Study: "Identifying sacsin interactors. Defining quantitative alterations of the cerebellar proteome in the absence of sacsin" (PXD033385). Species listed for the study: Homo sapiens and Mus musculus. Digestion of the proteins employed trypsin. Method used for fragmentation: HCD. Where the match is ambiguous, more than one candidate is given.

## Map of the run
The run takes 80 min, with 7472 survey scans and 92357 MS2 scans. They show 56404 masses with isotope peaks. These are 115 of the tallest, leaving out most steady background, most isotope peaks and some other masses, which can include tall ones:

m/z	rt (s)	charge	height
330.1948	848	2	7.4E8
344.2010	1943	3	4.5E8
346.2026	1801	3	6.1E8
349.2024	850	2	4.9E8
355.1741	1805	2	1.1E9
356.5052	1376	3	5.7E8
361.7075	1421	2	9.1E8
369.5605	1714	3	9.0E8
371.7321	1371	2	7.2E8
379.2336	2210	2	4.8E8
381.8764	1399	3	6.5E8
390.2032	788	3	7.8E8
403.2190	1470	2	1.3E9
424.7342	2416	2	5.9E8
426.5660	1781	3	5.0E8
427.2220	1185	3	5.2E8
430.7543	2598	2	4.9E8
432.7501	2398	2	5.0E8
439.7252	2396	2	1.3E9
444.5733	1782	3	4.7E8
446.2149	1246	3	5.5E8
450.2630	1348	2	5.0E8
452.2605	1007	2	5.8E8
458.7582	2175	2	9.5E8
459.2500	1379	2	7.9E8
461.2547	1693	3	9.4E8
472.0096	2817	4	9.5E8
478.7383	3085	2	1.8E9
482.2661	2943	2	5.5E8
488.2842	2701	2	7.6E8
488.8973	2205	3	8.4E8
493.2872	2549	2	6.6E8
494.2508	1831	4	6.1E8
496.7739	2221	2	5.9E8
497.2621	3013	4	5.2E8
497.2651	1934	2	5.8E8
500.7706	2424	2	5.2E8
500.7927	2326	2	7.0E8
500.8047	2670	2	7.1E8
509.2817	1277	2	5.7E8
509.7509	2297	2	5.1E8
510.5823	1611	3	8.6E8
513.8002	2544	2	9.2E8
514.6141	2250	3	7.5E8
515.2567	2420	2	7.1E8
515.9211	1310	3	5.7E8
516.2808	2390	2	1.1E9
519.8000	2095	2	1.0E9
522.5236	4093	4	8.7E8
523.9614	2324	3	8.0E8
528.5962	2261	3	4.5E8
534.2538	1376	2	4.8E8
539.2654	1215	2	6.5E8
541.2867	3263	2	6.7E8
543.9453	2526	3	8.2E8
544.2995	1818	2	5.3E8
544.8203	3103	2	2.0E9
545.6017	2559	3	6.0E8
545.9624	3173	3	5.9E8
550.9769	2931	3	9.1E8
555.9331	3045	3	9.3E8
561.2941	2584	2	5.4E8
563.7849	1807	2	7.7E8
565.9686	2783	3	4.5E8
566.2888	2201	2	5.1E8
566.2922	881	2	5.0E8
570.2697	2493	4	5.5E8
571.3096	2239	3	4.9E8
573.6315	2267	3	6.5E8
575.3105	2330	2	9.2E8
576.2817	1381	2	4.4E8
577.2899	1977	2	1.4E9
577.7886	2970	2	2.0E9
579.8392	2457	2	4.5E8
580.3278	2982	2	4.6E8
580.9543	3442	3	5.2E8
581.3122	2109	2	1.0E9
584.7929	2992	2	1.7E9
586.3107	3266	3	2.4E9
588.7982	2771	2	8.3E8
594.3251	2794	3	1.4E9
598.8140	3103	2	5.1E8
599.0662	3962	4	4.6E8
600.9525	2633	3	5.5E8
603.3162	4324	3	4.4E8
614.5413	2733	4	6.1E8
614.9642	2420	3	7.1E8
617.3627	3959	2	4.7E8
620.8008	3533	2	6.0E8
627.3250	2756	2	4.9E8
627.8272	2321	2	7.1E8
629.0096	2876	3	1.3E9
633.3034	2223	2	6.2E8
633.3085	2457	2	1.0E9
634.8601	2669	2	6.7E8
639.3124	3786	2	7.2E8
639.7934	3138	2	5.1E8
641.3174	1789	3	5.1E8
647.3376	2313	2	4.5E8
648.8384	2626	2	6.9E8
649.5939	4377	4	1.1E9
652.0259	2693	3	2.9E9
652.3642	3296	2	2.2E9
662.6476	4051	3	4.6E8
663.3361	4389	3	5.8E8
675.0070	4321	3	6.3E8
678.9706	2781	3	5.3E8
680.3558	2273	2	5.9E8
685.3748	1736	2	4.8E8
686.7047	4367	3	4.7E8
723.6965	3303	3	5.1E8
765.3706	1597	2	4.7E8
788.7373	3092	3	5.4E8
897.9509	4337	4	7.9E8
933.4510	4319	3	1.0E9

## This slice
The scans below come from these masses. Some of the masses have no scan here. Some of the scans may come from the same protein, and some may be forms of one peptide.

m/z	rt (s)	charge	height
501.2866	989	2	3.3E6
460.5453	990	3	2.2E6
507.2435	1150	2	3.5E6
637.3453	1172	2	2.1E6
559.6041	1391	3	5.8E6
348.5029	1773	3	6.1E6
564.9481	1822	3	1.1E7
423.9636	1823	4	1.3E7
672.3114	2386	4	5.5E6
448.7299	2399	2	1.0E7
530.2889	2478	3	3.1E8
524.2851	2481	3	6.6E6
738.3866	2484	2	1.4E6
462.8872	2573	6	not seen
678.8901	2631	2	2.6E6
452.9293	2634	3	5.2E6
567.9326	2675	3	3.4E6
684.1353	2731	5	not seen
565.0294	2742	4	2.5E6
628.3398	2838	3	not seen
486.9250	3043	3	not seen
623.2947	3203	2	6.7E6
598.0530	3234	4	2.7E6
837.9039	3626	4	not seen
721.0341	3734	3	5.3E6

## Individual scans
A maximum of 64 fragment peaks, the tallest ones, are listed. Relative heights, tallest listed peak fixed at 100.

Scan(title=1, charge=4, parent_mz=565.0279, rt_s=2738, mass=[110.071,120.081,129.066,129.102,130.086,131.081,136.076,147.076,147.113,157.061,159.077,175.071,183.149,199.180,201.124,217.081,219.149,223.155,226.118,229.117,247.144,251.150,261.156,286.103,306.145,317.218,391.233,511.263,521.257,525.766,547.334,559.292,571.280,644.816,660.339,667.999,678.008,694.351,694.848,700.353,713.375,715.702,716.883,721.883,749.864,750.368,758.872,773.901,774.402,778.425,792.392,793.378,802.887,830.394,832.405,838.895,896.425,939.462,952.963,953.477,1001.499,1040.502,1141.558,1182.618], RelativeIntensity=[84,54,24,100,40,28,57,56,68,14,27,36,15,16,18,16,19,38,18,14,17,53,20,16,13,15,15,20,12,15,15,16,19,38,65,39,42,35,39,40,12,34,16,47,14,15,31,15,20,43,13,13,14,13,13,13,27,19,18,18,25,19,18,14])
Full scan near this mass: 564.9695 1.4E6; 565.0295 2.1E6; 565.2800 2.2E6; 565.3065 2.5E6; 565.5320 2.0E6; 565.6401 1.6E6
Top hit: ASPPLEGSRFHYGFNSSYLK
Probability: 0.90
Ion assignments:
Imm-H 110.071
Imm-F 120.081
y1-H2O 129.102
y1-NH3 130.086
a2 131.081
Imm-Y 136.076
y1 147.113
b2 159.077
y17^3 667.999
y15^2 896.425
y16^2 952.963
y17^2 1001.499

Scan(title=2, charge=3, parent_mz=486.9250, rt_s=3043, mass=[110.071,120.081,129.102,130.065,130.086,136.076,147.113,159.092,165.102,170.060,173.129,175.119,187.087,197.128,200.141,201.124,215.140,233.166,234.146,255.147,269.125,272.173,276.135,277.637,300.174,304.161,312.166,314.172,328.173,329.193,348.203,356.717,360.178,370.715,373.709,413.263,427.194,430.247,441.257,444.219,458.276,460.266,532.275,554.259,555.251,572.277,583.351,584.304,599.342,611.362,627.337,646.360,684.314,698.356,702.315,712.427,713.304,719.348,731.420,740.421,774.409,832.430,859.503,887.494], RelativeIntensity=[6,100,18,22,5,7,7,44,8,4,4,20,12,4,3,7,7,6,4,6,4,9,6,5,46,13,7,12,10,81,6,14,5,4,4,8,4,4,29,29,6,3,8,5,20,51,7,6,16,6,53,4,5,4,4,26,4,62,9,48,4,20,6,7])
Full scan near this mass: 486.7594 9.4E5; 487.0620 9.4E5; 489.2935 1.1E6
Top hit: GRNLWLFQDGPR
Probability: 0.99
Ion assignments:
Imm-F 120.081
Imm-W 159.092
y3^2 165.102
y1 175.119
y2-NH3 255.147
y2 272.173
int. FQ 276.135
y5-H2O^2 277.637
a3 300.174
y3-NH3 312.166
b5^2 314.172
b3 328.173
y3 329.193
y6^2 360.178
b6^2 370.715
a4 413.263
y4-NH3 427.194
b4 441.257
y4 444.219
y5-NH3 555.251
y5 572.277
a5 599.342
b5 627.337
y6-NH3 702.315
a6 712.427
y6 719.348
b6 740.421
y7 832.430
b7 887.494

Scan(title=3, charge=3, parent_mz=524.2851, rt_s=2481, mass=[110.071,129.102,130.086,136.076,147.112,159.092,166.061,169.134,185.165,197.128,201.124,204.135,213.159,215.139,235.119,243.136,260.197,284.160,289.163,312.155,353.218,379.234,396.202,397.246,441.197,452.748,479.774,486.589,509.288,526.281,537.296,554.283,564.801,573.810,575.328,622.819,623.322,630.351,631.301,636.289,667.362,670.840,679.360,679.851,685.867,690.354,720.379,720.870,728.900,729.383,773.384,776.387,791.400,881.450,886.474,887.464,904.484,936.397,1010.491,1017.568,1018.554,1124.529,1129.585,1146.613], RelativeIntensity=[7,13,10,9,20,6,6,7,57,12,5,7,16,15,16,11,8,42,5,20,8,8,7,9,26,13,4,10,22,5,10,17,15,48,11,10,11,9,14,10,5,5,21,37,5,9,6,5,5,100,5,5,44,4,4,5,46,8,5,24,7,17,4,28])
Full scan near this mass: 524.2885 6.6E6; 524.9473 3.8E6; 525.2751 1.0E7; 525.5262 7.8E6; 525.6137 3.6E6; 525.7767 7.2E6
Top hit: IDT[Dehydrated]IEIITDRQSGK
Probability: 0.65
Runners-up: ID[Dehydrated]TIEIITDRQSGK, probability 0.25
Ion assignments for the first candidate:
y1-H2O 129.102
y1-NH3 130.086
y1 147.112
int. T[Dehydrated]I-CO 169.134
int. T[Dehydrated]I 197.128
a2 201.124
y2 204.135
int. IT 215.139
int. IE 243.136
a3 284.160
b3 312.155
y7^2 396.202
int. DT[Dehydrated]IE 441.197
y8^2 452.748
y13^3 486.589
y9^2 509.288
b5 554.283
y10-H2O^2 564.801
y10^2 573.810
y5 575.328
y11^2 630.351
b6 667.362
y6 690.354
y13-H2O^2 720.379
y13-NH3^2 720.870
y13^2 729.383
y7-H2O 773.384
y7 791.400
y8-H2O 886.474
y8-NH3 887.464
y8 904.484
y9 1017.568
y10-NH3 1129.585
y10 1146.613

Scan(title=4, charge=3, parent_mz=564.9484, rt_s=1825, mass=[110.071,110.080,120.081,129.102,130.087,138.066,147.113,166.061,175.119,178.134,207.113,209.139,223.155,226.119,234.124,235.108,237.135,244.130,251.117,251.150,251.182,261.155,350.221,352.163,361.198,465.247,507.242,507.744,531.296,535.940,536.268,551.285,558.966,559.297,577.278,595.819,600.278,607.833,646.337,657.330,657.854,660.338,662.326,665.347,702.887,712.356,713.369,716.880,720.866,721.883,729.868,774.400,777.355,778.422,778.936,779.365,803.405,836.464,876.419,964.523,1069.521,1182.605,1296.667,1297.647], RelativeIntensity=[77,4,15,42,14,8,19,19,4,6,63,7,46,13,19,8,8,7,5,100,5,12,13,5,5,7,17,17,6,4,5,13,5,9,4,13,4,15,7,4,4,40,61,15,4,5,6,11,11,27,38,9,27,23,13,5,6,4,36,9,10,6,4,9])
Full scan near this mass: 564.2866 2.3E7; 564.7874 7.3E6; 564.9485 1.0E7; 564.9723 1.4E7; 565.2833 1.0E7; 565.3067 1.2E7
Top hit: SFEDIHQYREQIK
Probability: 0.99
Ion assignments:
Imm-H 110.071
Imm-F 120.081
y1-H2O 129.102
y1-NH3 130.087
y1 147.113
a2 207.113
b2 235.108
y12^3 535.940
y8^2 551.285
y9^2 607.833
y10^2 665.347
y11-H2O^2 720.866
y11^2 729.868
y12^2 803.405
y6 836.464
y7 964.523
Likely interfering peptide: LHVDPENFR [z=2] - y1 175.119, b2 251.150, b3 350.221, b4 465.247, y5 662.326, y6 777.355, y7 876.419

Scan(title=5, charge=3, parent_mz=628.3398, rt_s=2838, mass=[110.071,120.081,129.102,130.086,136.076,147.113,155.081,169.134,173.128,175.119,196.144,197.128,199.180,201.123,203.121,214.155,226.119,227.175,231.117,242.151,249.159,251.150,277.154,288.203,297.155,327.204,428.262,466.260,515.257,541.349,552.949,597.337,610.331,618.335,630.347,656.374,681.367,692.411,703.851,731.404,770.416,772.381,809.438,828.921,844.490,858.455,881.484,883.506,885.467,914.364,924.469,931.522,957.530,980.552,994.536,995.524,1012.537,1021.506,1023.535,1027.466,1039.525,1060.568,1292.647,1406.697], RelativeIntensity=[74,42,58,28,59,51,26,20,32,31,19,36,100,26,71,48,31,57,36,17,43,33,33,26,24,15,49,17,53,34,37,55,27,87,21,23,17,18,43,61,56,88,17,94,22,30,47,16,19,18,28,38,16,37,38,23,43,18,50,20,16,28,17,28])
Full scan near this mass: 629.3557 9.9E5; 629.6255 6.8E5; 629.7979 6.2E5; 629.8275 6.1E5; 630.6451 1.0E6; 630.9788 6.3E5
Top hit: IILHNTMESLLERGEK
Probability: 0.99
Ion assignments:
Imm-H 110.071
y1-H2O 129.102
y1-NH3 130.086
y1 147.113
a2 199.180
b2 227.175
y8^2 466.260
y13^3 515.257
y14^3 552.949
b6 692.411
y12^2 703.851
y6 731.404
y13^2 772.381
y14^2 828.921
y7 844.490
y15^2 885.467
y8 931.522
b9-H2O 1021.506
b9 1039.525
y9 1060.568
y11 1292.647
y12 1406.697

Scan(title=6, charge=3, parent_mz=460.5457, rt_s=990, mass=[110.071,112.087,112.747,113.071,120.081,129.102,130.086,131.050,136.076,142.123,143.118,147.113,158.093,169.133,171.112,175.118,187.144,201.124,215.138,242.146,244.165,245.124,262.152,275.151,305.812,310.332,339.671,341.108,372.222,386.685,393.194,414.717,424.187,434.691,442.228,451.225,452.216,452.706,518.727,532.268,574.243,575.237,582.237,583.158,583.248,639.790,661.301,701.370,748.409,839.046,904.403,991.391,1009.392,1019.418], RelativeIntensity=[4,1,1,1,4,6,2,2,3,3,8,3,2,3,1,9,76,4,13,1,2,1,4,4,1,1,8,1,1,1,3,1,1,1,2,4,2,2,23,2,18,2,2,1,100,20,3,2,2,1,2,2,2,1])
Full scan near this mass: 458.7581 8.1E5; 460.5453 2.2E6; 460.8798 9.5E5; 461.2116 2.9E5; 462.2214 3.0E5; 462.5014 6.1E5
Top hit: TLEDNEERMSR
Probability: 0.99
Ion assignments:
Imm-R-NH3 112.087
y1-NH3 158.093
y1 175.118
a2 187.144
b2 215.138
y2-NH3 245.124
y2 262.152
y4^2 275.151
y5^2 339.671
y3 393.194
y8^2 518.727
y4-NH3 532.268
y9-H2O^2 574.243
y9^2 583.248
y10^2 639.790
y5-NH3 661.301
y7-NH3 904.403
y8-NH3 1019.418

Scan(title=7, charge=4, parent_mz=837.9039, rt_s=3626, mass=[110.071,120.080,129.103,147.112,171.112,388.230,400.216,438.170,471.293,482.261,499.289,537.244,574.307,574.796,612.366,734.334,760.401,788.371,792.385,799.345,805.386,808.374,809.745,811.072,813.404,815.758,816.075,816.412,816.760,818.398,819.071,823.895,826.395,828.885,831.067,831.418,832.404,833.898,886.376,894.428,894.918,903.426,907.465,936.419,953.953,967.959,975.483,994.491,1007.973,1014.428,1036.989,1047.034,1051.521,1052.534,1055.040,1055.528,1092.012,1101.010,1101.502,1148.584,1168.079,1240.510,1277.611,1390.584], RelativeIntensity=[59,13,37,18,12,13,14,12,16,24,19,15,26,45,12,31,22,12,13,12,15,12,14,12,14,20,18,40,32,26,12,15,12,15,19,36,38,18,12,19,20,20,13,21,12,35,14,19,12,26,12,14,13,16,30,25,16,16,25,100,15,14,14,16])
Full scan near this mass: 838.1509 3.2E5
Top hit: GQDHVDFSQPEPHTVLFHEPGSFSVWVGGR
Probability: 0.99
Ion assignments:
Imm-H 110.071
Imm-F 120.080
y4 388.230
b4 438.170
b5 537.244
y5 574.307
y11^2 574.796
b19^3 734.334
y7 760.401
b7 799.345
b15-H2O^2 828.885
b8 886.376
b16^2 894.428
y8 907.465
b17^2 967.959
y9 994.491
b9 1014.428
y10 1051.521
y19^2 1055.040
b19-H2O^2 1092.012
b19^2 1101.010
y11 1148.584
y21^2 1168.079
b11 1240.510
y12 1277.611

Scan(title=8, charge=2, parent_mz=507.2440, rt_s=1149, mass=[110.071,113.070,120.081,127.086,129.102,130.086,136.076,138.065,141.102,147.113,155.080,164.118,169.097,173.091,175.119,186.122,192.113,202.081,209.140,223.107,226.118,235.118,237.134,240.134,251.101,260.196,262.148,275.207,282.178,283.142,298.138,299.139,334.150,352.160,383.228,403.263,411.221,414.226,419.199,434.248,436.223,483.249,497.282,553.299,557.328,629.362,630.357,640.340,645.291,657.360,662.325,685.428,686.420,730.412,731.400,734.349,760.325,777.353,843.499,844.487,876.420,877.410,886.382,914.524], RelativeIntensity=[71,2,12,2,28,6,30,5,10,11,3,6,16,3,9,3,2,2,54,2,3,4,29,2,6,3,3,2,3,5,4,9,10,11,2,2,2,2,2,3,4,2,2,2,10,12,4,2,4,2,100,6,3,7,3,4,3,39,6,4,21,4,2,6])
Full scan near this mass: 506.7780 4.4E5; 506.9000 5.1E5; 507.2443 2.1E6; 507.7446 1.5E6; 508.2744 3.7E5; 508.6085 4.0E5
Top hit: HVDSEGEIK
Probability: 0.45
Ion assignments:
Imm-H 110.071
y1-H2O 129.102
y1-NH3 130.086
y1 147.113
a2 209.140
b2 237.134
y2 260.196
b3-H2O 334.150
b3 352.160
y6 662.325
y7-NH3 760.325
y7 777.353
y8 876.420

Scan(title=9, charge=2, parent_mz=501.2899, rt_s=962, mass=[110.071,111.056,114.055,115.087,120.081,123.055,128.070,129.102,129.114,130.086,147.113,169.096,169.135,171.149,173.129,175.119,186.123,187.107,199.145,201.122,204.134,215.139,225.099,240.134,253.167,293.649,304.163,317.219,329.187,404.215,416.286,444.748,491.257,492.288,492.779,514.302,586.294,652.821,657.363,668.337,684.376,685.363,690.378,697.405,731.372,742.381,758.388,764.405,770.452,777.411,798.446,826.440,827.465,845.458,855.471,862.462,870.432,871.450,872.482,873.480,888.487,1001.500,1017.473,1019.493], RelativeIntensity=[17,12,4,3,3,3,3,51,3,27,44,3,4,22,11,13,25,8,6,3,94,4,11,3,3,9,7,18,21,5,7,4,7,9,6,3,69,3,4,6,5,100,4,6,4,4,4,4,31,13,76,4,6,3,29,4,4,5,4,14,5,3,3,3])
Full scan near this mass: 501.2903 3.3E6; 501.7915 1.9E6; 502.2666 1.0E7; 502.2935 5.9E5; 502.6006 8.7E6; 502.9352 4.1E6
Top hit: LSRNDVIGK
Probability: 0.99
Ion assignments:
y1-H2O 129.102
Imm-R 129.114
y1-NH3 130.086
y1 147.113
a2 173.129
y2-H2O 186.123
y2-NH3 187.107
b2 201.122
y2 204.134
b5^2 293.649
y3 317.219
y4 416.286
y8^2 444.748
precursor-H2O^2 492.288
precursor-NH3^2 492.779
b5 586.294
a6 657.363
b6-NH3 668.337
b6 685.363
a7 770.452
b7 798.446
b8 855.471
y8 888.487

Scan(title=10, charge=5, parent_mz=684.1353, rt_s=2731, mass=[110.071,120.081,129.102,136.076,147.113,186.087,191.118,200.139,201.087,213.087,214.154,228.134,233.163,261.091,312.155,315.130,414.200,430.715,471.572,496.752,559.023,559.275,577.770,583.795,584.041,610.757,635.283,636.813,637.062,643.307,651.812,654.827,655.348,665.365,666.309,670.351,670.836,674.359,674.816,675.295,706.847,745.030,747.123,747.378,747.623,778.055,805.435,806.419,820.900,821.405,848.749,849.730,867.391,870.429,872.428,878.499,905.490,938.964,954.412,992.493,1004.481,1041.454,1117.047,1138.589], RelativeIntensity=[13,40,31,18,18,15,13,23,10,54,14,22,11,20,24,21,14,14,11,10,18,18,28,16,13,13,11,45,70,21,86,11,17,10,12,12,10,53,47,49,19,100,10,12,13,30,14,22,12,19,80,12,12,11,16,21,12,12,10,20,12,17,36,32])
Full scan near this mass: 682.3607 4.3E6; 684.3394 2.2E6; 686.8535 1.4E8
Top hit: GGAEVQIFAPDVPQMHVIDHTKGEPSERESR
Probability: 0.90
Ion assignments:
Imm-H 110.071
Imm-F 120.081
b3 186.087
int. PDV 312.155
b4 315.130
b5 414.200
y7^2 430.715
y12^3 471.572
b7 655.348
y12^2 706.847
y19^3 745.030
y20^3 778.055
y14^2 820.900
y14^2 13C 821.405
y22^3 848.749
y15^2 870.429
y23^3 872.428
y16^2 938.964
y17^2 1004.481
y19^2 1117.047

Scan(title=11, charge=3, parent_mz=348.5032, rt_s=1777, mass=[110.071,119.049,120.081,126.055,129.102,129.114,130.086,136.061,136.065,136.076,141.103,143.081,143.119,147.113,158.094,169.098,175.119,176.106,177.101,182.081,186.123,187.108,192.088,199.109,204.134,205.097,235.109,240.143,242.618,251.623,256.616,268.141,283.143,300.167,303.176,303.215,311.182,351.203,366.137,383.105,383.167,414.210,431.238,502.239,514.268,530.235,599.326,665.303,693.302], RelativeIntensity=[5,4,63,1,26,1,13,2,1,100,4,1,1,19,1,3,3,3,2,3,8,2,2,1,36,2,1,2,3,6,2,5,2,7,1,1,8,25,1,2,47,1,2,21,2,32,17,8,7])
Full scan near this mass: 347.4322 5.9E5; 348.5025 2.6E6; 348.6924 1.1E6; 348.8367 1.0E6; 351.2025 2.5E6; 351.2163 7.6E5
Top hit: [Glu->pyro-Glu]-ERDFYFGK
Probability: 0.65
Ion assignments:
Imm-F 120.081
y1-H2O 129.102
Imm-R 129.114
y1-NH3 130.086
Imm-Y 136.076
y1 147.113
y3^2 176.106
int. FG-CO 177.101
y2-H2O 186.123
y2-NH3 187.108
b3^2 192.088
y2 204.134
int. FG 205.097
a2 240.143
b4-H2O^2 256.616
b2 268.141
y3 351.203
b3-NH3 366.137
b3 383.167
a4 502.239
y4 514.268
b4 530.235
a5 665.303
b5 693.302

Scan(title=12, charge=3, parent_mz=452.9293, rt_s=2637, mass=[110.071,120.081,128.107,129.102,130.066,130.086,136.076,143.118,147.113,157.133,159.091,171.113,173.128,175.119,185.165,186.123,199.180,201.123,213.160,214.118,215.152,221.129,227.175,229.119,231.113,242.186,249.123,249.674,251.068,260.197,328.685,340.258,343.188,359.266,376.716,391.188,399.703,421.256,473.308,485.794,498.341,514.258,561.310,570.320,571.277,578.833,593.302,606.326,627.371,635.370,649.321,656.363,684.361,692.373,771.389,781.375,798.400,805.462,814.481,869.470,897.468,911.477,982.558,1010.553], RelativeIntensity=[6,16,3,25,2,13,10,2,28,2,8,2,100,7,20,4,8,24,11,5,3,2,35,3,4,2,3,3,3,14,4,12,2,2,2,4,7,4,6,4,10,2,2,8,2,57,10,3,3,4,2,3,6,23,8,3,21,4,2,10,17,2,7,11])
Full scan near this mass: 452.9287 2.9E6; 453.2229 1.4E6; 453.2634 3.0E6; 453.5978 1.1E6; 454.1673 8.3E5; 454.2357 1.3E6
Top hit: SLWRGNGINVLK
Probability: 0.99
Ion assignments:
y1-H2O 129.102
y1-NH3 130.086
int. GI-CO 143.118
y1 147.113
Imm-W 159.091
int. GI 171.113
a2 173.128
int. VL-CO 185.165
int. NV-CO 186.123
b2 201.123
int. VL 213.160
int. NV 214.118
y2-H2O 242.186
y2 260.197
int. WR 343.188
y3 359.266
y4 473.308
y9^2 485.794
y10-NH3^2 570.320
y10^2 578.833
y11^2 635.370
b7 771.389
y8 814.481

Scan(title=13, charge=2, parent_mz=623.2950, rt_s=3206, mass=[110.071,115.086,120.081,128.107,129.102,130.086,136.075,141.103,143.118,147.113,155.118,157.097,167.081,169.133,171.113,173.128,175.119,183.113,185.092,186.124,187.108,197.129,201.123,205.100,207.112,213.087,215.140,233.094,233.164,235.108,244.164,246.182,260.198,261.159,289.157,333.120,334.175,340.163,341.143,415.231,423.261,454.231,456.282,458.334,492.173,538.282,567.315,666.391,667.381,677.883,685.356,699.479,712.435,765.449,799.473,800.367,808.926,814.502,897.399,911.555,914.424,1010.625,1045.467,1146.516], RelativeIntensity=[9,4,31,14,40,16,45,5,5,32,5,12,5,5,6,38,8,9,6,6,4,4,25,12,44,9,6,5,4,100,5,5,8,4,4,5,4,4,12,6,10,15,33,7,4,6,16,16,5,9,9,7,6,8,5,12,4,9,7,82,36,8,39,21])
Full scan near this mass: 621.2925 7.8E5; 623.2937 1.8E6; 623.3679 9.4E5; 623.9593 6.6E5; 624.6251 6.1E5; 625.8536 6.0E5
Top hit: VTMNDFDYLK
Probability: 0.99
Ion assignments:
Imm-F 120.081
y1-H2O 129.102
y1-NH3 130.086
Imm-Y 136.075
y1 147.113
a2 173.128
b2-H2O 183.113
b2 201.123
y2 260.198
y5-H2O^2 334.175
y3 423.261
int. NDFD 492.173
y4 538.282
y5 685.356
y7-NH3 897.399
y7 914.424
y8 1045.467
y9 1146.516

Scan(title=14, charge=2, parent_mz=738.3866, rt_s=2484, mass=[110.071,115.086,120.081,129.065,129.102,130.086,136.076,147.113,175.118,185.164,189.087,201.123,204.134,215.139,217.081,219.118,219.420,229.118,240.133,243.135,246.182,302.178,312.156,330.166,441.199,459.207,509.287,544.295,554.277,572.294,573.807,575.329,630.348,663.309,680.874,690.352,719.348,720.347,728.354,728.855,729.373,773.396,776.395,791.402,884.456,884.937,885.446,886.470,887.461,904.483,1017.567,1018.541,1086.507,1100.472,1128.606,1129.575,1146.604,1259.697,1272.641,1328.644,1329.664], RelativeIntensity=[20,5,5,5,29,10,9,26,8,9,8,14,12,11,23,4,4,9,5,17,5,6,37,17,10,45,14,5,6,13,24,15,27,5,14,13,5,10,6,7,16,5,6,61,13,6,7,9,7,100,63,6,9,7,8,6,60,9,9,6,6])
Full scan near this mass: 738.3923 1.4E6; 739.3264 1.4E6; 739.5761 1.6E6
Top hit: DTIEIITDRQSGK
Probability: 0.99
Ion assignments:
y1-H2O 129.102
y1-NH3 130.086
y1 147.113
a2 189.087
y2 204.134
int. TI 215.139
b2 217.081
int. IE 243.135
b3-H2O 312.156
b3 330.166
b4-H2O 441.199
b4 459.207
y9^2 509.287
a5 544.295
b5-H2O 554.277
b5 572.294
y10^2 573.807
y5 575.329
y11^2 630.348
y12^2 680.874
y6 690.352
y7-H2O 773.396
y7 791.402
y8-H2O 886.470
y8-NH3 887.461
y8 904.483
y9 1017.567
y10-H2O 1128.606
y10-NH3 1129.575
y10 1146.604
y11 1259.697
b11 1272.641
b12 1329.664

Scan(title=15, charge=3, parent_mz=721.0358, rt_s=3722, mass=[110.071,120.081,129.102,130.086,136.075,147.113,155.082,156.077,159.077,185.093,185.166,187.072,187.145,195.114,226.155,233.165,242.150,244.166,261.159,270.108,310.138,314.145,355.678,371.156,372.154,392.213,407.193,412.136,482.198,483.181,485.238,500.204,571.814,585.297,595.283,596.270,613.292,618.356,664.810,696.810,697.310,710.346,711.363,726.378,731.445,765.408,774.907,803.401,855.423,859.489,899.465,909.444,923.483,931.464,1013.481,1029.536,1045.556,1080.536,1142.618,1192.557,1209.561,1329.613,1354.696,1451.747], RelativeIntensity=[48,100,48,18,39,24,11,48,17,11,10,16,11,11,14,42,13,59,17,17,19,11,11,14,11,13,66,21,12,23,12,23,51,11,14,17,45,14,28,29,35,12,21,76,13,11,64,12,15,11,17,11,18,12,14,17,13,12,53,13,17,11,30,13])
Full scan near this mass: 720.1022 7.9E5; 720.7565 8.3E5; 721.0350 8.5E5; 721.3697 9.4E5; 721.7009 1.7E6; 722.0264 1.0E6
Top hit: QGQDAIPPPDPGEQIFNLPK
Probability: 0.99
Ion assignments:
Imm-F 120.081
y1-H2O 129.102
y1-NH3 130.086
y1 147.113
int. PG 155.082
int. DA-CO 159.077
int. DA 187.072
int. PP 195.114
y2-H2O 226.155
int. IF-CO 233.165
int. QI 242.150
y2 244.166
int. IF 261.159
int. DPG 270.108
int. PPD 310.138
b3 314.145
int. PPPD 407.193
b5-H2O 482.198
b5-NH3 483.181
b5 500.204
y10^2 571.814
a6 585.297
b6-H2O 595.283
b6-NH3 596.270
b6 613.292
y5 618.356
b7 710.346
y13^2 726.378
y6 731.445
y14^2 774.907
y7 859.489
y9 1045.556
y10 1142.618
y12 1354.696
y13 1451.747

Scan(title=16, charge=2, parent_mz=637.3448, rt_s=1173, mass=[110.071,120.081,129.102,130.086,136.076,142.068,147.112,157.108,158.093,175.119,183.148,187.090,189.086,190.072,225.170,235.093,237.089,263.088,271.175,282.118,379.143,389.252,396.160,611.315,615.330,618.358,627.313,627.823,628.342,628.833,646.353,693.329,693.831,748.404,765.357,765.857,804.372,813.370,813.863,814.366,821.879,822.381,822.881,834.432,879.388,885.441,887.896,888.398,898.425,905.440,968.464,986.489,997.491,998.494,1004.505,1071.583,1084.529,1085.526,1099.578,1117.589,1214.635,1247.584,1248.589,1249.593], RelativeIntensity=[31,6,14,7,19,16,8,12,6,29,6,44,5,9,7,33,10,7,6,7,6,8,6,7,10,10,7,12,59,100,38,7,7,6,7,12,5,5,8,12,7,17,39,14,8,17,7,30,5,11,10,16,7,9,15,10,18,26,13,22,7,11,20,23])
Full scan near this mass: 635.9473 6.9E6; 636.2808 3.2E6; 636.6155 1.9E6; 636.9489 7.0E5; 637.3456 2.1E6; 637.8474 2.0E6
Top hit: RLVGSDQETLR
Probability: 0.99
Ion assignments:
y1-H2O 157.108
y1-NH3 158.093
y1 175.119
y2-NH3 271.175
y3 389.252
b6-NH3 611.315
b6 628.342
precursor-NH3^2 628.833
y5 646.353
b8 885.441
y8-NH3 888.398
y8 905.440
b9 986.489
y9 1004.505
a10 1071.583
b10 1099.578
y10 1117.589

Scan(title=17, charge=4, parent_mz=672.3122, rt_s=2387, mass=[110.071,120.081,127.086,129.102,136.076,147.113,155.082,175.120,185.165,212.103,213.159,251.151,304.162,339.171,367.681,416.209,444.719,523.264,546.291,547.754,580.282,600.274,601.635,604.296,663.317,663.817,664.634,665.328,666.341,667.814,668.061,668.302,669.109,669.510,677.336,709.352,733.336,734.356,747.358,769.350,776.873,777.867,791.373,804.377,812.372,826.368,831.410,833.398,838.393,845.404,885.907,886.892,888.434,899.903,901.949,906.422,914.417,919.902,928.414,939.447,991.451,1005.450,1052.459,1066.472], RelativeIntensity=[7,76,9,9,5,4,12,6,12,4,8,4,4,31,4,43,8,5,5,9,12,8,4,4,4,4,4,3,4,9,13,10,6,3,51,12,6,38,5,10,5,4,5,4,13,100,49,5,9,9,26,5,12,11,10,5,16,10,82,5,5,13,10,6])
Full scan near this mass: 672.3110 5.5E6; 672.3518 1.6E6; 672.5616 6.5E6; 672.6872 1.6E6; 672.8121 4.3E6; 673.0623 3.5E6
Top hit: SGRGGNFGFGDSR[Methyl]GGGGNFGPGPGSNFR
Probability: 0.20
Runners-up: SGR[Methyl]GGNFGFGDSRGGGGNFGPGPGSNFR, probability 0.10
Ion assignments for the first candidate:
Imm-F 120.081
int. GP-CO 127.086
int. GP 155.082
y1 175.120
int. GPG 212.103
y6^2 339.171
y7^2 367.681
y8^2 416.209
y9^2 444.719
y4 523.264
y5 580.282
b19^3 600.274
precursor-H2O^4 667.814
precursor-NH3^4 668.061
y6 677.336
b8 733.336
y7 734.356
b17^2 769.350
b18^2 826.368
y8 831.410
y9 888.434
b19^2 899.903
b20-NH3^2 919.902
b20^2 928.414
b22^2 1005.450
b11 1052.459

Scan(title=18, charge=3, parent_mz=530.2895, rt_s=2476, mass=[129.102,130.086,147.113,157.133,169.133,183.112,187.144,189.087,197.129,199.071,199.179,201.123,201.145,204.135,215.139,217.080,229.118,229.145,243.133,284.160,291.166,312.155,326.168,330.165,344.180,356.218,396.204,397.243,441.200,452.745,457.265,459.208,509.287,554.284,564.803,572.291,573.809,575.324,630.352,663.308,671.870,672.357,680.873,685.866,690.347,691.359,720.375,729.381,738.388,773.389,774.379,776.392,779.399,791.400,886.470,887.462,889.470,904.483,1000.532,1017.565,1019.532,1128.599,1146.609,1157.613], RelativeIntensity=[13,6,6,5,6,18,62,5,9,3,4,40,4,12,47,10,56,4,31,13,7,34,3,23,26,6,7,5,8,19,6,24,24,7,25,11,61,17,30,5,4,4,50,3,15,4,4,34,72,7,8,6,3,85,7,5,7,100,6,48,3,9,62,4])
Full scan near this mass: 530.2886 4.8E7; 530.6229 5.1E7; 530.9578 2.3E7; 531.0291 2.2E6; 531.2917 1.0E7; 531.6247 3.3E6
Against scan 14, the neutral mass is about 113.09 Da heavier. The peaks in common include that scan's y7, y8, y9, y9^2, y10, y10^2, y11^2 and y12^2. Shifted by that mass: that scan's b2 to 330.165 (b3 here), b4 to 572.291 (b5 here).
Top hit: IDTIEIITDRQSGK
Probability: 0.99
Ion assignments:
y1-H2O 129.102
y1-NH3 130.086
y1 147.113
int. TI-CO 187.144
int. DT-CO 189.087
int. TI-H2O 197.129
int. DT-H2O 199.071
a2 201.123
y2 204.135
int. TI 215.139
int. DT 217.080
b2 229.118
int. IE 243.133
y3 291.166
b3-H2O 312.155
int. TIE-H2O 326.168
b3 330.165
int. TIE 344.180
int. IEI 356.218
y7^2 396.204
y8^2 452.745
int. TIEI 457.265
int. DTIE 459.208
y9^2 509.287
b5-H2O 554.284
y10-H2O^2 564.803
b5 572.291
y10^2 573.809
y5 575.324
y11^2 630.352
y12-H2O^2 671.870
y12-NH3^2 672.357
y12^2 680.873
y6 690.347
y13-H2O^2 729.381
y13^2 738.388
y7-H2O 773.389
y7-NH3 774.379
y7 791.400
y8-H2O 886.470
y8-NH3 887.462
y8 904.483
y9-NH3 1000.532
y9 1017.565
y10-H2O 1128.599
y10 1146.609

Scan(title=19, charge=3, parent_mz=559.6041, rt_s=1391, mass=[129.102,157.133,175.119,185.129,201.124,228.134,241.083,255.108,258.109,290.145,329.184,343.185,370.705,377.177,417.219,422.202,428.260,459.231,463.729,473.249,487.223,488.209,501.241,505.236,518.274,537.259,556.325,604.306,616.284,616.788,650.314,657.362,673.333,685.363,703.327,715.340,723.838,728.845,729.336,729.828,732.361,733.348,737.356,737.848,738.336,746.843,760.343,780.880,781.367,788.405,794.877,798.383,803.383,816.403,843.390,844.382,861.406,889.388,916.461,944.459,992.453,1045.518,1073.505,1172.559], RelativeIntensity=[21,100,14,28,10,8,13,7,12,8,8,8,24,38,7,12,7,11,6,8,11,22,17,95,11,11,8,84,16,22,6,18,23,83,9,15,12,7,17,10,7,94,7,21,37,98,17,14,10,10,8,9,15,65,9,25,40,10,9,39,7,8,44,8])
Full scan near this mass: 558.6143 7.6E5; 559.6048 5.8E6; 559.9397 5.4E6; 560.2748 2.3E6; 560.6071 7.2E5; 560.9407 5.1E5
Top hit: ALSRQEMQEVQSS[Formyl]R
Probability: 0.80
Runners-up: ALSRQEMQEVQS[Formyl]SR, probability 0.10
Ion assignments for the first candidate:
a2 157.133
y1 175.119
b2 185.129
int. LS 201.124
int. VQ 228.134
int. QE 258.109
y2 290.145
b6^2 343.185
y3 377.177
y7-H2O^2 422.202
b4 428.260
b8-H2O^2 463.729
y4-H2O 487.223
y4-NH3 488.209
int. SRQE 501.241
y4 505.236
b9^2 537.259
b5 556.325
y5 604.306
b6 685.363
y11^2 703.327
y6-H2O 715.340
y6 733.348
y12-NH3^2 738.336
y12^2 746.843
a7 788.405
y13-NH3^2 794.877
y13^2 803.383
b7 816.403
y7-H2O 843.390
y7-NH3 844.382
y7 861.406
a8 916.461
b8 944.459
y8 992.453
b9 1073.505

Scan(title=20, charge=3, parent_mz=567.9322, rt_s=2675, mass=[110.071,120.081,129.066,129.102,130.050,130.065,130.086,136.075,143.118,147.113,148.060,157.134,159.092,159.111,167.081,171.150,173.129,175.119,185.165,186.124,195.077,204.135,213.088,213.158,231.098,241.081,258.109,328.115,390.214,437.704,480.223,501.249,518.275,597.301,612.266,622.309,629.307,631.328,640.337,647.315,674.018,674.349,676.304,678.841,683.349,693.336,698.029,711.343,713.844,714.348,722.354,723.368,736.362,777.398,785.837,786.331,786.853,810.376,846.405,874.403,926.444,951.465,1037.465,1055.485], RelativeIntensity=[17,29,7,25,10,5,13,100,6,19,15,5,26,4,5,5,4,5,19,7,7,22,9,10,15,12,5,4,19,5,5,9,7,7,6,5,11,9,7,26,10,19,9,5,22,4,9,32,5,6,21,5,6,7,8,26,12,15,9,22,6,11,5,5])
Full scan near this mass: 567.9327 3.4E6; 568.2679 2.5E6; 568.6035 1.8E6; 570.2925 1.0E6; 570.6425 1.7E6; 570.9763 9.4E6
Top hit: EESLRNYYEQWGK
Probability: 0.99
Ion assignments:
y1-H2O 129.102
y1-NH3 130.086
Imm-Y 136.075
y1 147.113
Imm-W 159.092
y2-H2O 186.124
y2 204.135
a2 231.098
b2-H2O 241.081
int. EQ 258.109
b3-H2O 328.115
y3 390.214
b7-H2O^2 437.704
y4-NH3 501.249
y4 518.275
b5-H2O 597.301
y5-H2O 629.307
y5 647.315
y10^2 678.841
b6-H2O 711.343
y11-NH3^2 713.844
y11-NH3^2 13C 714.348
y11^2 722.354
y6 810.376
b7-H2O 874.403
b8-H2O 1037.465
b8 1055.485

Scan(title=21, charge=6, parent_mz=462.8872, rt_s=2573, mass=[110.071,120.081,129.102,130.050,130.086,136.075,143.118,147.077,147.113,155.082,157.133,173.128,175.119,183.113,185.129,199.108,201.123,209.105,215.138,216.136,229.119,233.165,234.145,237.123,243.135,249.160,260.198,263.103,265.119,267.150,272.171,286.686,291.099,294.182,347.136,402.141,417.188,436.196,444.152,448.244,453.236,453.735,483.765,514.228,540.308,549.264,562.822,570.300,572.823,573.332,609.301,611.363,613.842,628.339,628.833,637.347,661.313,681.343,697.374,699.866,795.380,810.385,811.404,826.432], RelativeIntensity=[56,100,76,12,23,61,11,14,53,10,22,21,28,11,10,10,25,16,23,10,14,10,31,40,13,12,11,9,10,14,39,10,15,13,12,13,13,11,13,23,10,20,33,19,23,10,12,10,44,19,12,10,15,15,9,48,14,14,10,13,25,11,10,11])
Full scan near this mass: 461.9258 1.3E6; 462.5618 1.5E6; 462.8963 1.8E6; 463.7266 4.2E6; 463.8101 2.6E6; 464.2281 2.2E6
Top hit: HAYSFHQSSEEAGDFLAHADLQRR
Probability: 0.90
Ion assignments:
Imm-H 110.071
Imm-F 120.081
Imm-Y 136.075
y1 175.119
b2 209.105
y4^2 286.686
b7^2 436.196
y7^2 448.244
y8^2 483.765
b9-H2O^2 514.228
y9^2 540.308
y10^2 613.842
y12^2 699.866

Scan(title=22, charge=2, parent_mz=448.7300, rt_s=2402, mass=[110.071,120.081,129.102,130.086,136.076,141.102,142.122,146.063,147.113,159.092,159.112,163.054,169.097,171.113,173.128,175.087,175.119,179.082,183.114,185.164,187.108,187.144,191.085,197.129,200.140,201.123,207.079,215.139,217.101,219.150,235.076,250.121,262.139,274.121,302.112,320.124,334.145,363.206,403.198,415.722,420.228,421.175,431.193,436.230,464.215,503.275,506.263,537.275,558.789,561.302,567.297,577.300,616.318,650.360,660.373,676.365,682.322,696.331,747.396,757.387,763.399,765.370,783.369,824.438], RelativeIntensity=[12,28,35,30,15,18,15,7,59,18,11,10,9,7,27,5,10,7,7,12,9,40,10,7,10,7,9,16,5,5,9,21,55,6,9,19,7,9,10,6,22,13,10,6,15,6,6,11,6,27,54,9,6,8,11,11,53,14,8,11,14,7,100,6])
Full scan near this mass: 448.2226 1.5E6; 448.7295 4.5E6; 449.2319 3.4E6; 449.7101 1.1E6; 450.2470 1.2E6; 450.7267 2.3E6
Top hit: ITDFGLCK
Probability: 0.90
Runners-up: LTDFGLCK, probability 0.10
Ion assignments for the first candidate:
Imm-F 120.081
y1-H2O 129.102
y1-NH3 130.086
y1 147.113
int. GL 171.113
a2 187.144
b2-H2O 197.129
b2 215.139
int. LC 217.101
y2 250.121
int. GLC 274.121
int. DFG 320.124
y3 363.206
y4-NH3 403.198
y4 420.228
y5 567.297
y6 682.322
y7 783.369

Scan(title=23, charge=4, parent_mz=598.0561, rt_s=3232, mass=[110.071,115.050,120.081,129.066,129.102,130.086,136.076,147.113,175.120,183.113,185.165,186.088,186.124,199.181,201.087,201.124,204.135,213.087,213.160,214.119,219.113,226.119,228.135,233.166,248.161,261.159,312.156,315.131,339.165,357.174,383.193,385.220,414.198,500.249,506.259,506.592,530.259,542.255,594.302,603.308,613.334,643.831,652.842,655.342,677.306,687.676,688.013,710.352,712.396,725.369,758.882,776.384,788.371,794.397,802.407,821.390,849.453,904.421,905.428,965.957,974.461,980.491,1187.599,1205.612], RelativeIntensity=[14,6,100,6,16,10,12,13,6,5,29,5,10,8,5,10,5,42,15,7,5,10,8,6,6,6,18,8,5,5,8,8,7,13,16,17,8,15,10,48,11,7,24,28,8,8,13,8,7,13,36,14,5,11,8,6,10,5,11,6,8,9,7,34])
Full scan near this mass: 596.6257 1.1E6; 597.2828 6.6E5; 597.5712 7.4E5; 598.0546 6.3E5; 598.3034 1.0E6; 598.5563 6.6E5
Relative to scan 10, the neutral mass is about 1027.44 Da lighter. The peaks in common include that scan's b3, b4, b5 and b7. Shifted by that mass, divided by the ion's charge: that scan's y22^3 to 506.259 (y13^3 here).
Top hit: GGAEVQIFAPDVPQMHVIDHTK
Probability: 0.99
Ion assignments:
Imm-H 110.071
b2 115.050
Imm-F 120.081
int. GA 129.066
y1-H2O 129.102
y1-NH3 130.086
y1 147.113
int. VI-CO 185.165
b3 186.088
int. AE 201.087
int. PD 213.087
int. VI 213.160
int. FA 219.113
int. PQ 226.119
int. VQ 228.135
int. IF-CO 233.166
y2 248.161
int. IF 261.159
int. PDV 312.156
b4 315.131
int. EVQ-H2O 339.165
int. EVQ 357.174
int. APDV 383.193
y3 385.220
b5 414.198
y4 500.249
y13^3 506.259
y13^3 13C 506.592
b6 542.255
y10-H2O^2 594.302
y10^2 603.308
y5 613.334
y11-H2O^2 643.831
y11^2 652.842
b7 655.342
y12^2 710.352
y6 712.396
y13^2 758.882
y14^2 794.397
b8 802.407
y7 849.453
y8 980.491
y10-H2O 1187.599
y10 1205.612

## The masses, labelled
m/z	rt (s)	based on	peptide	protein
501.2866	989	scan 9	LSRNDVIGK	Syt7
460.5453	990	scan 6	TLEDNEERMSR	Gad2
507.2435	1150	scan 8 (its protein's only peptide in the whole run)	HVDSEGEIK (only a guess)	HLCS, if the peptide is right (rests on one peptide)
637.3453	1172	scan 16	RLVGSDQETLR	Slc25a25
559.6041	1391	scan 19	ALSRQEMQEVQSS[Formyl]R (site uncertain)	Hnrnpa2b1
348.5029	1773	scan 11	[Glu->pyro-Glu]-ERDFYFGK (uncertain)	Mapre2 (or a close relative), if the peptide is right
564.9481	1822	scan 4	SFEDIHQYREQIK	Hras
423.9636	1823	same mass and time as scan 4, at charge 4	SFEDIHQYREQIK	Hras
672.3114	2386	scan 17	SGRGGNFGFGDSR[Methyl]GGGGNFGPGPGSNFR (only a guess)	Hnrnpa2b1, if the peptide is right
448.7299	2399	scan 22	ITDFGLCK	Akt2 (or a close relative)
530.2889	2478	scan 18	IDTIEIITDRQSGK	Hnrnpa2b1
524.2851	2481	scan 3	IDT[Dehydrated]IEIITDRQSGK (site uncertain)	Hnrnpa2b1
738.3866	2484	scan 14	DTIEIITDRQSGK	Hnrnpa2b1
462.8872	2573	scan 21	HAYSFHQSSEEAGDFLAHADLQRR	Btbd17
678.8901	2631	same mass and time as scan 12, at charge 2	SLWRGNGINVLK	Slc25a25 (or a close relative)
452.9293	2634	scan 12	SLWRGNGINVLK	Slc25a25 (or a close relative)
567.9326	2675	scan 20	EESLRNYYEQWGK	Hnrnpa2b1
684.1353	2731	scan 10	GGAEVQIFAPDVPQMHVIDHTKGEPSERESR	Gatd3
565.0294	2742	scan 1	ASPPLEGSRFHYGFNSSYLK	Ephx1
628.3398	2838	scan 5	IILHNTMESLLERGEK	Ykt6
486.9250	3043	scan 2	GRNLWLFQDGPR	Plxnb1
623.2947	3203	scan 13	VTMNDFDYLK	Akt2
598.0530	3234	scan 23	GGAEVQIFAPDVPQMHVIDHTK	Gatd3
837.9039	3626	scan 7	GQDHVDFSQPEPHTVLFHEPGSFSVWVGGR	Sema7a
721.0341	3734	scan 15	QGQDAIPPPDPGEQIFNLPK	Mapre2

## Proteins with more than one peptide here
- Scans 3, 14, 18, 19 and 20: 4 peptides of Heterogeneous nuclear ribonucleoproteins A2/B1 (Hnrnpa2b1, O88569). These scans cover residues 34-46, 138-151 and 187-200 of its 353 residues. Scan 17 may belong here too.
- Scans 10 and 23: 2 peptides of Glutamine amidotransferase-like class 1 domain-containing protein 3, mitochondrial (Gatd3, Q9D172). These scans cover residues 71-101 of its 266 residues.
- Scans 12 and 16: 2 peptides of Mitochondrial adenyl nucleotide antiporter SLC25A25 (Slc25a25, A2ASZ8). These scans cover residues 241-252 and 269-279 of its 469 residues. 1 of the peptides could also come from a close relative.
- Scans 13 and 22: 2 peptides of RAC-beta serine/threonine-protein kinase (Akt2, Q60823). These scans cover residues 147-156 and 291-298 of its 481 residues. 1 of the peptides could also come from a close relative.